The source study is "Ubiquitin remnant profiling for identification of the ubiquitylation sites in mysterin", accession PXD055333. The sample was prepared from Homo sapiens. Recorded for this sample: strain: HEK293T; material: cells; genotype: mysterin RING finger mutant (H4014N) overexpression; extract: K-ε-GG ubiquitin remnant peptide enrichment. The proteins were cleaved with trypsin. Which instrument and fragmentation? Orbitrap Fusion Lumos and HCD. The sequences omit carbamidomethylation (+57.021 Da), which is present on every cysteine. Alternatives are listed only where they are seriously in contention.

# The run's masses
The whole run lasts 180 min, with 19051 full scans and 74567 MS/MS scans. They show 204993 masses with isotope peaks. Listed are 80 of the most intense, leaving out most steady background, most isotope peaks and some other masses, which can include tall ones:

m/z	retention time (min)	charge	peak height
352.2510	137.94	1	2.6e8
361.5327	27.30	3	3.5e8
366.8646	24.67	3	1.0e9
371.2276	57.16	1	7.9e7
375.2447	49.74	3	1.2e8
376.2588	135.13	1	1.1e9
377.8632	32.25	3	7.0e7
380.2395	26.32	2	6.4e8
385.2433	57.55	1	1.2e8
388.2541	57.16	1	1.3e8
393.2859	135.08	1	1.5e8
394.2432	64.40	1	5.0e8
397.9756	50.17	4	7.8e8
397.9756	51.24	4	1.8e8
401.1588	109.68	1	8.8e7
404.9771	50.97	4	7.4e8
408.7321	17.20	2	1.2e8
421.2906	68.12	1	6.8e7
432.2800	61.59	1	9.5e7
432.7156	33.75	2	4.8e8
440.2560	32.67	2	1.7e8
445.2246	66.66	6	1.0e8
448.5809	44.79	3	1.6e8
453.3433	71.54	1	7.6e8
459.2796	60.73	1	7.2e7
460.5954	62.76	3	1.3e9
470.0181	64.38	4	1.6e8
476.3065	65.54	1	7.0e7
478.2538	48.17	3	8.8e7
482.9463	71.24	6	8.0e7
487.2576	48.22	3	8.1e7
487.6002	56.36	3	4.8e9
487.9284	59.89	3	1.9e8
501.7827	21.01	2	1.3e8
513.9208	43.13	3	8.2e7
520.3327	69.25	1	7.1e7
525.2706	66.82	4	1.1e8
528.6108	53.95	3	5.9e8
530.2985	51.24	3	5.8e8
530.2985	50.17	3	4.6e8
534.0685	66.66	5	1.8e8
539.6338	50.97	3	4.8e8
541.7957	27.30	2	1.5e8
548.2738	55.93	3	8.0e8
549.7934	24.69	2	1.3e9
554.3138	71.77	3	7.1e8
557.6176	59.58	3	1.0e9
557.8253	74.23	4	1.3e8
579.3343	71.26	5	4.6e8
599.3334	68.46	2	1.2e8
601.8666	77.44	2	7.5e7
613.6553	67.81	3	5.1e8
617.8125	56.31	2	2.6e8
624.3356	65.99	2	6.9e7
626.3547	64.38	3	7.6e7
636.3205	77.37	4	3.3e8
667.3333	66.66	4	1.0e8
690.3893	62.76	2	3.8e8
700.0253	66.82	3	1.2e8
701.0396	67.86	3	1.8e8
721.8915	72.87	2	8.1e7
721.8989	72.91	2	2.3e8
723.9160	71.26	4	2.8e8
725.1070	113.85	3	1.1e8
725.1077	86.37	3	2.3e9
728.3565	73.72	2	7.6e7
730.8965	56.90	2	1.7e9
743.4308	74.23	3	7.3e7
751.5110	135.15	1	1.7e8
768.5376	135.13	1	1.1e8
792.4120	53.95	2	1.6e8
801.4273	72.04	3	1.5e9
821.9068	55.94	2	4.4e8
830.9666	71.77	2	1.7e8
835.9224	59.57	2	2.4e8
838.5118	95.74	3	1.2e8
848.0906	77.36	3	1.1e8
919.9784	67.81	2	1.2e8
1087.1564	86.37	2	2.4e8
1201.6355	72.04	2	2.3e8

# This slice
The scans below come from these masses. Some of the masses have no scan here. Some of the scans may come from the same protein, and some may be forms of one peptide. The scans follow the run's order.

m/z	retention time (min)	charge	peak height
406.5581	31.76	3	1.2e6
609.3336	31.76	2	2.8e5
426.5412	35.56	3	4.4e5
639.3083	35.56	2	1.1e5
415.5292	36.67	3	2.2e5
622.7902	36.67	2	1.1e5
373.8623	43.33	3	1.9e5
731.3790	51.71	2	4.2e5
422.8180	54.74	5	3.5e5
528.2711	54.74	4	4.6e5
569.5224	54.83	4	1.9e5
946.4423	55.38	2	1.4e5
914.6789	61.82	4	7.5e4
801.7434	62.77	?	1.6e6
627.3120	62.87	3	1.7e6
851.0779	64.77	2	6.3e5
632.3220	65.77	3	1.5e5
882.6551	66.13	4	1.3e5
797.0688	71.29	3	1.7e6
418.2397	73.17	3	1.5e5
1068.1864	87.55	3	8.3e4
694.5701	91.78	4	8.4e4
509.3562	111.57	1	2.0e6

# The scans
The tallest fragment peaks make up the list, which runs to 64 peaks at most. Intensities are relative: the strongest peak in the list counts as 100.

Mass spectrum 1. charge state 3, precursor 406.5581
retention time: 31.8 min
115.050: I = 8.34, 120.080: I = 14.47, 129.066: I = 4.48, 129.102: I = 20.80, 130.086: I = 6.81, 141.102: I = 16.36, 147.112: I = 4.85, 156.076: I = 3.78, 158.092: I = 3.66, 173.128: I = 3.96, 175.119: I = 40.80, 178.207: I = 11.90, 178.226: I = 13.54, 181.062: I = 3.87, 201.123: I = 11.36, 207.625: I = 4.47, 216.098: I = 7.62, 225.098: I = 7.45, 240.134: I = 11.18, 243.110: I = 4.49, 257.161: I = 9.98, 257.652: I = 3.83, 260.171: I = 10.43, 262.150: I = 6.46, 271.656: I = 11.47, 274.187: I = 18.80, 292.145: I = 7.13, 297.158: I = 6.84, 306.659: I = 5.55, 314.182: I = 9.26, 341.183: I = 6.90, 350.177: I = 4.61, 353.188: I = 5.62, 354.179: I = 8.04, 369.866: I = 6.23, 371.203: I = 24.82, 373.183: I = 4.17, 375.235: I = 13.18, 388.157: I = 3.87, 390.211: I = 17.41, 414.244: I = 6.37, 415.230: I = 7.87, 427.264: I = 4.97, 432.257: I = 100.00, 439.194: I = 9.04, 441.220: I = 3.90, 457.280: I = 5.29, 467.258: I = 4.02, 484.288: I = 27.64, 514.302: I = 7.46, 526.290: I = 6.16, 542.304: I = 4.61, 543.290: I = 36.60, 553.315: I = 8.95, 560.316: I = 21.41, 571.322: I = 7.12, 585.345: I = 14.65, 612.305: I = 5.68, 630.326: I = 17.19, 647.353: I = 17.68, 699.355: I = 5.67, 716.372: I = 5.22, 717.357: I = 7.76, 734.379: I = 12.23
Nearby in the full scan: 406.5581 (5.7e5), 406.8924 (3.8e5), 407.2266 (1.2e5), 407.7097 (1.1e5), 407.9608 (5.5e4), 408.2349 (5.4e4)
Proposed peptide: K[GG]QLSSQGTVR, 0.99
Source protein: E3 ubiquitin-protein ligase makorin-2 (MKRN2, Q9H000)
Identified fragments:
y4: 432.26
y1: 175.12
y5-17: 543.29
b3: 484.29
b2: 371.20
y5: 560.32
y2: 274.19
y6: 647.35
y6-17: 630.33
y3: 375.24
y7: 734.38
y5-18^2+: 271.66
internal LS: 201.12
y2-17: 257.16
b4-18: 553.32
b2-17: 354.18
y4-17: 415.23
y7-17: 717.36
internal SQ: 216.10
b4: 571.32
y4-18: 414.24
y7-18: 716.37
y5-18: 542.30
y4-18^2+: 207.63
b3-17: 467.26
internal LS-28: 173.13
y1-17: 158.09

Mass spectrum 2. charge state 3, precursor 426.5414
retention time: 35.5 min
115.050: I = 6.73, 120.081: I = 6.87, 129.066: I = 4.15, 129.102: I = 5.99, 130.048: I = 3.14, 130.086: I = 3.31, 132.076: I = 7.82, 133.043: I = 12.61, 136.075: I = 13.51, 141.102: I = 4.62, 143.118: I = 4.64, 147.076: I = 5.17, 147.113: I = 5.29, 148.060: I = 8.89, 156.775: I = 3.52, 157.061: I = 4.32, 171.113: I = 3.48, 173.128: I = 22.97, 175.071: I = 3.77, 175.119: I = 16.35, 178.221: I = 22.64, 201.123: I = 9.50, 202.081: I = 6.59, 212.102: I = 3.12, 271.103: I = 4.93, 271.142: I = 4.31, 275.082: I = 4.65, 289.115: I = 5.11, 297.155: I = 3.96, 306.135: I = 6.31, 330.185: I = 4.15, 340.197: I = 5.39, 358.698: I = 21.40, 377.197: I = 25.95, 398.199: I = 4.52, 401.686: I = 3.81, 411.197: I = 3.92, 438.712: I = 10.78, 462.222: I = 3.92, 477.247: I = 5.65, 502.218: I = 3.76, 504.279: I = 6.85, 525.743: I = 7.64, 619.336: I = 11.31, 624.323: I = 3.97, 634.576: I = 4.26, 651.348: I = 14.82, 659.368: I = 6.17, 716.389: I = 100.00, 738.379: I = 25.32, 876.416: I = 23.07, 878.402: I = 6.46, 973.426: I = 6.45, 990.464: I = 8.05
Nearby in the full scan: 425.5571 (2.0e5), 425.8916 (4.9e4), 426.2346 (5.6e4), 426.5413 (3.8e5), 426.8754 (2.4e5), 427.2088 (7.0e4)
Proposed peptide: ISSNCPK[GG]AMR, 0.99
Source protein: Serine/threonine-protein kinase A-Raf (ARAF, P10398)
Identified fragments:
y5: 716.39
y3: 377.20
y6: 876.42
a2: 173.13
y5^2+: 358.70
y1: 175.12
C(cam) immonium: 133.04
y4: 619.34
y6^2+: 438.71
b2: 201.12
y7: 990.46
internal SN: 202.08
y7-17: 973.43
internal PK[GG]: 340.20
internal SS-28: 147.08
internal SSN: 289.12
internal SSN-18: 271.10
internal NC: 275.08
internal SS-18: 157.06
internal SS: 175.07

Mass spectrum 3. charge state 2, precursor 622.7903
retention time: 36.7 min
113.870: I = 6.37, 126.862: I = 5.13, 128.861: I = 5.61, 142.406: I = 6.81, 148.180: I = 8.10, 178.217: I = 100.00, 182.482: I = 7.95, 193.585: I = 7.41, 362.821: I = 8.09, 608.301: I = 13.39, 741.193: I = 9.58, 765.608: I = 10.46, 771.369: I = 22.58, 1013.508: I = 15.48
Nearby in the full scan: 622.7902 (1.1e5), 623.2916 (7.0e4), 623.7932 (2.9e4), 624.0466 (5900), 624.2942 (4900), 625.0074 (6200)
Proposed peptide: ACK[GG]YFEQGK, 0.90
Source protein: E3 ubiquitin-protein ligase makorin-2 (MKRN2, Q9H000)
Identified fragments:
y6: 771.37
y7: 1013.51
y5: 608.30

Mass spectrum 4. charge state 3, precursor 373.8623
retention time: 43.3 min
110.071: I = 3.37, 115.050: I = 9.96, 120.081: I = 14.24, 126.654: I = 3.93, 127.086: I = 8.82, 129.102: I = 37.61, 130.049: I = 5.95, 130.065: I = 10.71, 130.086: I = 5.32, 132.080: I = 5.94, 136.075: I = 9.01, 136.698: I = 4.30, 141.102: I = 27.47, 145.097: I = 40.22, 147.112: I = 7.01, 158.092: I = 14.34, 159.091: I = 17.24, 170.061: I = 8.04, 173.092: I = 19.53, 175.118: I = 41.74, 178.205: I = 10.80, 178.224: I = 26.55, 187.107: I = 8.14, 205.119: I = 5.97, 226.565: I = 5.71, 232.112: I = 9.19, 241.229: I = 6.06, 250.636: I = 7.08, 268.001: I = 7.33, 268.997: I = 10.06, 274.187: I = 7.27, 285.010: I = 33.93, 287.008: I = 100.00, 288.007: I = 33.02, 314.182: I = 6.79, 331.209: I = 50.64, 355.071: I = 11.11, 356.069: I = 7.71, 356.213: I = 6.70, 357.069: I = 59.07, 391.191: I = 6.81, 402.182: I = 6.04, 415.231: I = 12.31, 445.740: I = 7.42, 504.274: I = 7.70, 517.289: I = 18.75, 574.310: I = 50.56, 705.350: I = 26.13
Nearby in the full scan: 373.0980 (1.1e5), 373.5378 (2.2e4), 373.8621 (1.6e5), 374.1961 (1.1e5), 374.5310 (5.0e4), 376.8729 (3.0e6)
Proposed peptide: TAK[GG]MGWGVR, 0.99
Source protein: Histone-lysine N-methyltransferase EHMT2 (EHMT2, Q96KQ7)
Identified fragments:
y3: 331.21
y5: 574.31
y1: 175.12
a2: 145.10
y6: 705.35
b2: 173.09
y4: 517.29
W immonium: 159.09
y1-17: 158.09
b3: 415.23
y2: 274.19
y4-17^2+: 250.64
y3-17: 314.18

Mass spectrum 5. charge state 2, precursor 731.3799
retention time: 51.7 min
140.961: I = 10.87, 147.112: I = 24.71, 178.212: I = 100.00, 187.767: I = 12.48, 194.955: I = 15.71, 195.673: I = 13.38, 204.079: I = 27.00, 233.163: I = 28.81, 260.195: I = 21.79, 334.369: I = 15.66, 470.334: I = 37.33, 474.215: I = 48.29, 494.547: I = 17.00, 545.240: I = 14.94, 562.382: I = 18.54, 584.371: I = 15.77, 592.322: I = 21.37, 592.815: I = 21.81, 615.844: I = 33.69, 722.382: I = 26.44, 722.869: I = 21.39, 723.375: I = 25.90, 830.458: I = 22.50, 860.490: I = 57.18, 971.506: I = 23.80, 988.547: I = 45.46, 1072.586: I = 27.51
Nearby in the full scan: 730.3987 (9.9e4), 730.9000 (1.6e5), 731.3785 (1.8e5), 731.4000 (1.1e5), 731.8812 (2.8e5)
Proposed peptide: CAK[GG]QFENPIIK, 0.99
Source protein: E3 ubiquitin-protein ligase makorin-2 (MKRN2, Q9H000)
Identified fragments:
y7: 860.49
b3: 474.22
y8: 988.55
y4: 470.33
y9^2+: 615.84
a2: 204.08
precursor-18^2+: 722.38
precursor-17^2+ iso1: 723.38
y1: 147.11
y8-17: 971.51
y2: 260.20
precursor-17^2+: 722.87
y5: 584.37
b8^2+: 545.24

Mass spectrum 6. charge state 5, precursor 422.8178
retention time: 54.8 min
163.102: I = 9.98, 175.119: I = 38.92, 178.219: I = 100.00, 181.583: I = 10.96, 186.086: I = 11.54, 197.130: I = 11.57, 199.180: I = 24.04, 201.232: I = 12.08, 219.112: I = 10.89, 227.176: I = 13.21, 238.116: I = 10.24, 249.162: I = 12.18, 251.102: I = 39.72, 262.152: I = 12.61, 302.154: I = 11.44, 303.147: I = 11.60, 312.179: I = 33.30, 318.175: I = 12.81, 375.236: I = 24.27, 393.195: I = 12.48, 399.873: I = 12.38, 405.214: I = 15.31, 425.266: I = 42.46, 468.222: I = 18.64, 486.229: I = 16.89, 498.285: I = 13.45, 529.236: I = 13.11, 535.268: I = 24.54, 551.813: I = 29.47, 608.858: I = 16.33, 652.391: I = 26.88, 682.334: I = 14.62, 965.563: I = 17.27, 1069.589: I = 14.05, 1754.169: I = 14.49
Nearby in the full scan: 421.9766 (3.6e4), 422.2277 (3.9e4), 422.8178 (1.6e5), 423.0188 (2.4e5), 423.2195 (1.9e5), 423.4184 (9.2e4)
Proposed peptide: QTAQGMDYLHAK[GG]NIIHR, 0.90
Source protein: Serine/threonine-protein kinase A-Raf (ARAF, P10398) (or a close relative)
Identified fragments:
y3: 425.27
y1: 175.12
y2: 312.18
y8^2+: 551.81
y5: 652.39
b5-18: 468.22
y7: 965.56
b5: 486.23

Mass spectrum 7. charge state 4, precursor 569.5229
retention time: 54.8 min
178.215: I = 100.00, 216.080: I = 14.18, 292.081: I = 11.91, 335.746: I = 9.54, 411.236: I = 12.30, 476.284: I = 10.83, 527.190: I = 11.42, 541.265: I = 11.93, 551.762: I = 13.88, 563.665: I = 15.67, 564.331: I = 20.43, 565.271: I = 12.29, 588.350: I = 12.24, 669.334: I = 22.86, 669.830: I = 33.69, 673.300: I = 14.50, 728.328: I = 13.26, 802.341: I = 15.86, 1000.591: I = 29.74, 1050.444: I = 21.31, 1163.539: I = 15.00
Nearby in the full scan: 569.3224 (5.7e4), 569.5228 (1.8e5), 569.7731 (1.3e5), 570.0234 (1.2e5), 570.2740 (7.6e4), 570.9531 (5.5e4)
Proposed peptide: KAHEK[GG]ICMLTFEHEMEK, 0.55; alternatively K[GG]AHEKICMLTFEHEMEK, 0.35
Source protein: E3 ubiquitin-protein ligase makorin-2 (MKRN2, Q9H000)
Identified fragments (top candidate):
y6: 802.34
y9: 1163.54
y5: 673.30
b6^2+: 411.24
precursor-17^4+: 565.27
internal EHEM: 527.19

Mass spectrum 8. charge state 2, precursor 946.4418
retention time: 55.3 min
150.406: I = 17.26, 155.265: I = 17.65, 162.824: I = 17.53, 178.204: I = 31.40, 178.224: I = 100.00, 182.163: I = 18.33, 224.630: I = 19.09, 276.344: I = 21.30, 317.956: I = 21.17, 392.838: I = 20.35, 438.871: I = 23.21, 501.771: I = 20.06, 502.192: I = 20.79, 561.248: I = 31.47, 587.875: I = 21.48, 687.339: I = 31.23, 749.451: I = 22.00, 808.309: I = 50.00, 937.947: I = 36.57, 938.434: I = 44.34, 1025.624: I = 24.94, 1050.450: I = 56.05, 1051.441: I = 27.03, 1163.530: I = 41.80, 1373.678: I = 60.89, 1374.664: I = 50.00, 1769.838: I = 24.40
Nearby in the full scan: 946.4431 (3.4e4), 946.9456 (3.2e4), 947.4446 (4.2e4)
Proposed peptide: QFENPIIK[GG]SCPECR, 0.90
Source protein: E3 ubiquitin-protein ligase makorin-2 (MKRN2, Q9H000)
Identified fragments:
y10: 1373.68
y7: 1050.45
y6: 808.31
y8: 1163.53
precursor-17^2+: 937.95
y4: 561.25
y10^2+: 687.34
b4-17: 502.19

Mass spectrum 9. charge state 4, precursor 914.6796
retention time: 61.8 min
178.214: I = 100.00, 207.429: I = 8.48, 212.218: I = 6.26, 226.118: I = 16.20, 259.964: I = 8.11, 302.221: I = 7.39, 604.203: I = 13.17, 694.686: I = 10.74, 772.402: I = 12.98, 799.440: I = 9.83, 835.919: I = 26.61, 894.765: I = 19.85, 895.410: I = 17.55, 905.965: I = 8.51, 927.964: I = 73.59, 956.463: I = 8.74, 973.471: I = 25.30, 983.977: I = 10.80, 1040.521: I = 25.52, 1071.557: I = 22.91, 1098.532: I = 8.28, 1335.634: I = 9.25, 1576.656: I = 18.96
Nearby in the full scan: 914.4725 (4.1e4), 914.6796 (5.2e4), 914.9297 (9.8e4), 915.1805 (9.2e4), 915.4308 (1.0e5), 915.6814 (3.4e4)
Proposed peptide: KTQPSMVSNPGSCSDPQPSPEMK[GG]PHSYLDAIR, 0.60; alternatively none of these, 0.40
Source protein: E3 ubiquitin-protein ligase makorin-2 (MKRN2, Q9H000), if the peptide is right
Identified fragments:
y15^2+: 927.96
y13^2+: 835.92
y17^2+: 1040.52
b9: 973.47
y9: 1071.56
b15: 1576.66
internal QP: 226.12
internal PGSCSD: 604.20
b7: 772.40
b9-17: 956.46

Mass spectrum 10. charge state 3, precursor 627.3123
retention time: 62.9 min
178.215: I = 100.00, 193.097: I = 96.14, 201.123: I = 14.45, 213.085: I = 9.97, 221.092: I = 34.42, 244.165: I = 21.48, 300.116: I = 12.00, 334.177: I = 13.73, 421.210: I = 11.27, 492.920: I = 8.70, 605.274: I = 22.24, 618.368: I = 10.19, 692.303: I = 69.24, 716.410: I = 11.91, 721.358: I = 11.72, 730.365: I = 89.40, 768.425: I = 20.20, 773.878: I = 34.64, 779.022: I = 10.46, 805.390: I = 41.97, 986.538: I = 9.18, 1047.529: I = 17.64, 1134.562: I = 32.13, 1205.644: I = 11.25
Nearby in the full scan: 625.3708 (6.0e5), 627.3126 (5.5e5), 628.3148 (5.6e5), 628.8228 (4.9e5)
Proposed peptide: GYLSPDLSK[GG]ISSNCPK, 0.99
Source protein: Serine/threonine-protein kinase A-Raf (ARAF, P10398)
Identified fragments:
a2: 193.10
y12^2+: 730.37
y6: 692.30
y7: 805.39
y13^2+: 773.88
b2: 221.09
y9: 1134.56
y5: 605.27
y2: 244.17
internal PDLSK[GG]I: 768.43
y8: 1047.53
internal LS: 201.12
b3: 334.18
y12-18^2+: 721.36
b4: 421.21
internal PD: 213.09

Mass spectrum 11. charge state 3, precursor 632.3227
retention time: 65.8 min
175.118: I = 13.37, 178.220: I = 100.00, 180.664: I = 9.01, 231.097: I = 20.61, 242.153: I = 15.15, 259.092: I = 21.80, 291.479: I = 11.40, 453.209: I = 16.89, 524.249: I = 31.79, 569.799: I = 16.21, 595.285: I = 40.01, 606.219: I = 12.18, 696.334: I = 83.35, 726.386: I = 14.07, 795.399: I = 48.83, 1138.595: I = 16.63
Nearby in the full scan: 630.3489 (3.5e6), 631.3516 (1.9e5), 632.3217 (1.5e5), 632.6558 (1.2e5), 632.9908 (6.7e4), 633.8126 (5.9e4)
Proposed peptide: EEIQSAVTK[GG]VTAAYDR, 0.99
Source protein: Ras GTPase-activating-like protein IQGAP3 (IQGAP3, Q86VI3)
Identified fragments:
y6: 696.33
y7: 795.40
y5: 595.29
y4: 524.25
b2: 259.09
a2: 231.10
y3: 453.21
y9: 1138.60
y9^2+: 569.80
internal IQ: 242.15
y1: 175.12

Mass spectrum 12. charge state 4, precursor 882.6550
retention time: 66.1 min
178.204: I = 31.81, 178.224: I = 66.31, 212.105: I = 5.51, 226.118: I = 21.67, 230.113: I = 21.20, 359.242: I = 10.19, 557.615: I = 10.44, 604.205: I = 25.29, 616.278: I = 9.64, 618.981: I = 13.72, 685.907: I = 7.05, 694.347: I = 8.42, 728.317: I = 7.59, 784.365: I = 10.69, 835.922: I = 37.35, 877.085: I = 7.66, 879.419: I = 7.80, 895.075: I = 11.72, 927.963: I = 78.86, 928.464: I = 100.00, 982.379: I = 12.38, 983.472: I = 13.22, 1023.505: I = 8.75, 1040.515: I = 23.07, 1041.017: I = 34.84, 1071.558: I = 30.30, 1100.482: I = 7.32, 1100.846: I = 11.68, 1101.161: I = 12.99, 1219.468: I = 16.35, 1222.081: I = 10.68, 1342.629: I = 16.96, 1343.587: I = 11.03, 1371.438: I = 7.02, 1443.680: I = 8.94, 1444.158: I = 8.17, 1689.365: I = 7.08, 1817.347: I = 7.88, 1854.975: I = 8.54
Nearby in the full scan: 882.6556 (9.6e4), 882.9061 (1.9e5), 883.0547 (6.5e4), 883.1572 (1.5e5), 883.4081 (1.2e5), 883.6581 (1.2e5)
Proposed peptide: TQPSMVSNPGSCSDPQPSPEMK[GG]PHSYLDAIR, 0.90
Source protein: E3 ubiquitin-protein ligase makorin-2 (MKRN2, Q9H000)
Identified fragments:
y15^2+ iso1: 928.46
y15^2+: 927.96
y13^2+: 835.92
y17^2+ iso1: 1041.02
y9: 1071.56
internal PGSCSD: 604.21
y17^2+: 1040.52
b2: 230.11
y15^3+: 618.98
y16-17^2+: 983.47
y23^3+: 895.08
internal PSPEMK[GG]: 784.37
y13^3+: 557.62
y3: 359.24
internal PSMVSN: 616.28
b2-18: 212.11

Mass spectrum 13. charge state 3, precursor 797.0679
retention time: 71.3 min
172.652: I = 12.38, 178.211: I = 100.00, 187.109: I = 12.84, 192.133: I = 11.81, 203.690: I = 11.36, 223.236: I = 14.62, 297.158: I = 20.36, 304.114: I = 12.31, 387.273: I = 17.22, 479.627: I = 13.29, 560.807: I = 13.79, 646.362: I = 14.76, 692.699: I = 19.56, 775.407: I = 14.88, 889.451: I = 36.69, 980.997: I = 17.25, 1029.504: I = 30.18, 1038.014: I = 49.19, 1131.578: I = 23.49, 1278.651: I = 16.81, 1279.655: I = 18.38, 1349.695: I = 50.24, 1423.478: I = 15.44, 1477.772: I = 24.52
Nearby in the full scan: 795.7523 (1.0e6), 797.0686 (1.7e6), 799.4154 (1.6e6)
Proposed peptide: VSQPTAEQAQAFK[GG]NEMQVLR, 0.99
Source protein: Serine/threonine-protein kinase A-Raf (ARAF, P10398)
Identified fragments:
y10: 1349.70
y17^2+: 1038.01
y7: 889.45
y17-17^2+: 1029.50
y11: 1477.77
y8: 1131.58
b3-18: 297.16
y9 iso1: 1279.66
y16-17^2+: 981.00
y3: 387.27
y9: 1278.65
y6: 775.41
y5: 646.36
b2: 187.11

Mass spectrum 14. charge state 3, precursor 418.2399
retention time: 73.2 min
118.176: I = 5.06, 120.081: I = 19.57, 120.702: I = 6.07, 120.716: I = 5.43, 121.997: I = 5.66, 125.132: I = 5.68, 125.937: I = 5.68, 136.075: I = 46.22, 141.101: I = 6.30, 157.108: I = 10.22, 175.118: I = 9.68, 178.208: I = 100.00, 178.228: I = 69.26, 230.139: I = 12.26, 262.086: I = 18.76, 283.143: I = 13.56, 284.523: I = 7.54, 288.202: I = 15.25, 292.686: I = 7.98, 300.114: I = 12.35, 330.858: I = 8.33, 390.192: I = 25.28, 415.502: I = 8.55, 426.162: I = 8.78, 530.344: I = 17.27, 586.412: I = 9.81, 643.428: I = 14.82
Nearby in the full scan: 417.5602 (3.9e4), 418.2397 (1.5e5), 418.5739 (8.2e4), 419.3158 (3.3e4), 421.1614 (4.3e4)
Proposed peptide: YFDALLK[GG]LR, 0.99
Source protein: Ras GTPase-activating-like protein IQGAP3 (IQGAP3, Q86VI3)
Identified fragments:
Y immonium: 136.08
F immonium: 120.08
y3: 530.34
y2: 288.20
y4: 643.43
a2: 283.14
y1-18: 157.11
y1: 175.12
b3: 426.16

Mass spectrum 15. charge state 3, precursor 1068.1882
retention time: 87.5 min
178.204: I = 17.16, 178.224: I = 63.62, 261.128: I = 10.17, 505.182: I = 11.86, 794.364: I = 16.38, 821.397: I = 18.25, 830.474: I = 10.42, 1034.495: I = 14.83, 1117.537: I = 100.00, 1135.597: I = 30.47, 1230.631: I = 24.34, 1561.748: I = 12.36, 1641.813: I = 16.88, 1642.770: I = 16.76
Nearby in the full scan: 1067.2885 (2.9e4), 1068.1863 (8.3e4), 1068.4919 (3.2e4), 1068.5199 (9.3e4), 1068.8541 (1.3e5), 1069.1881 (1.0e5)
Proposed peptide: LM[Oxidation]YQELK[GG]VPAEEPANELPMNEIEAWK, 0.60; alternatively none of these, 0.40
Source protein: 5'-3' exonuclease PLD3 (PLD3, Q8IV08), if the peptide is right
Identified fragments:
y9: 1117.54
b8: 1135.60
y10: 1230.63
y14^2+: 821.40
y14: 1641.81
b6: 794.36
y18^2+: 1034.50
b12: 1561.75
b2: 261.13

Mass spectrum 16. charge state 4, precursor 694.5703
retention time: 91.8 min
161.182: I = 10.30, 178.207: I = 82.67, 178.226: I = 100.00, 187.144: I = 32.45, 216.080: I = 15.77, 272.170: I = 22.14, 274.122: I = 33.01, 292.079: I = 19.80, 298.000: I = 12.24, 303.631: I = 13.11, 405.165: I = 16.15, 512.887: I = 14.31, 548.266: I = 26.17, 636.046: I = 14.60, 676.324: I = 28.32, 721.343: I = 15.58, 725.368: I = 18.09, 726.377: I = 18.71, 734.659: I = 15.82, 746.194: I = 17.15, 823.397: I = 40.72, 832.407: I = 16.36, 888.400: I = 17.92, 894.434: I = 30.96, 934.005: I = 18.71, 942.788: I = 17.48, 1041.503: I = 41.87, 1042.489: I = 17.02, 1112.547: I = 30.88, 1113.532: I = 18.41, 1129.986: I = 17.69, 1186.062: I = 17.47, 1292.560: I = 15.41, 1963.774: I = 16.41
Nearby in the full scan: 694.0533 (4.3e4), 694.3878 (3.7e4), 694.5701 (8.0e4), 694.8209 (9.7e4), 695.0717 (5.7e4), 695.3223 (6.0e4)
Proposed peptide: ICMLTFEHEMEK[GG]AFAFQASQDK, 0.90
Source protein: E3 ubiquitin-protein ligase makorin-2 (MKRN2, Q9H000)
Identified fragments:
y9: 1041.50
y7: 823.40
b2: 274.12
y8: 894.43
y10: 1112.55
y6: 676.32
y5: 548.27
y19^2+: 1186.06
b3: 405.17
b10: 1292.56

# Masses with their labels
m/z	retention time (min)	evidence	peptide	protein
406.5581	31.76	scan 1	K[GG]QLSSQGTVR	MKRN2
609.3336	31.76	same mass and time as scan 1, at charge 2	K[GG]QLSSQGTVR	MKRN2
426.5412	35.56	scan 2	ISSNCPK[GG]AMR	ARAF
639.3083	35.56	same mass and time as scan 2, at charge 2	ISSNCPK[GG]AMR	ARAF
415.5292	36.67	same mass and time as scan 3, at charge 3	ACK[GG]YFEQGK	MKRN2
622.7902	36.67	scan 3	ACK[GG]YFEQGK	MKRN2
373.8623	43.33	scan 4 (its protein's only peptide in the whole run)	TAK[GG]MGWGVR	EHMT2 (rests on one peptide)
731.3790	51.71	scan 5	CAK[GG]QFENPIIK	MKRN2
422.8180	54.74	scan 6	QTAQGMDYLHAK[GG]NIIHR	ARAF (or a close relative)
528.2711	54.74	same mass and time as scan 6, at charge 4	QTAQGMDYLHAK[GG]NIIHR	ARAF (or a close relative)
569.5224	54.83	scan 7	KAHEK[GG]ICMLTFEHEMEK (site uncertain)	MKRN2
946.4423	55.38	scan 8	QFENPIIK[GG]SCPECR	MKRN2
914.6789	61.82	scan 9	KTQPSMVSNPGSCSDPQPSPEMK[GG]PHSYLDAIR (uncertain)	MKRN2, if the peptide is right
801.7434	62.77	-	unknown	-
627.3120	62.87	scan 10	GYLSPDLSK[GG]ISSNCPK	ARAF
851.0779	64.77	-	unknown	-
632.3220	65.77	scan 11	EEIQSAVTK[GG]VTAAYDR	IQGAP3
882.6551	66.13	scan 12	TQPSMVSNPGSCSDPQPSPEMK[GG]PHSYLDAIR	MKRN2
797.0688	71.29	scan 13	VSQPTAEQAQAFK[GG]NEMQVLR	ARAF
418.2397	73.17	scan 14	YFDALLK[GG]LR	IQGAP3
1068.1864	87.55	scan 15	LM[Oxidation]YQELK[GG]VPAEEPANELPMNEIEAWK (uncertain)	PLD3, if the peptide is right
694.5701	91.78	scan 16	ICMLTFEHEMEK[GG]AFAFQASQDK	MKRN2
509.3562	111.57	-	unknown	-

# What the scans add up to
- Scans 1, 3, 5, 7, 8, 12 and 16: 7 peptides of E3 ubiquitin-protein ligase makorin-2 (MKRN2, Q9H000). These scans cover residues 122-152, 210-236, 276-292, 326-334 and 362-371 of its 416 residues. Scan 9 may belong here too.
- Scans 2, 6, 10 and 13: 4 peptides of Serine/threonine-protein kinase A-Raf (ARAF, P10398). These scans cover residues 340-359, 412-428 and 525-543 of its 606 residues. 1 of the peptides could also come from a close relative.
- Scans 11 and 14: 2 peptides of Ras GTPase-activating-like protein IQGAP3 (IQGAP3, Q86VI3). These scans cover residues 484-492 and 708-723 of its 1631 residues.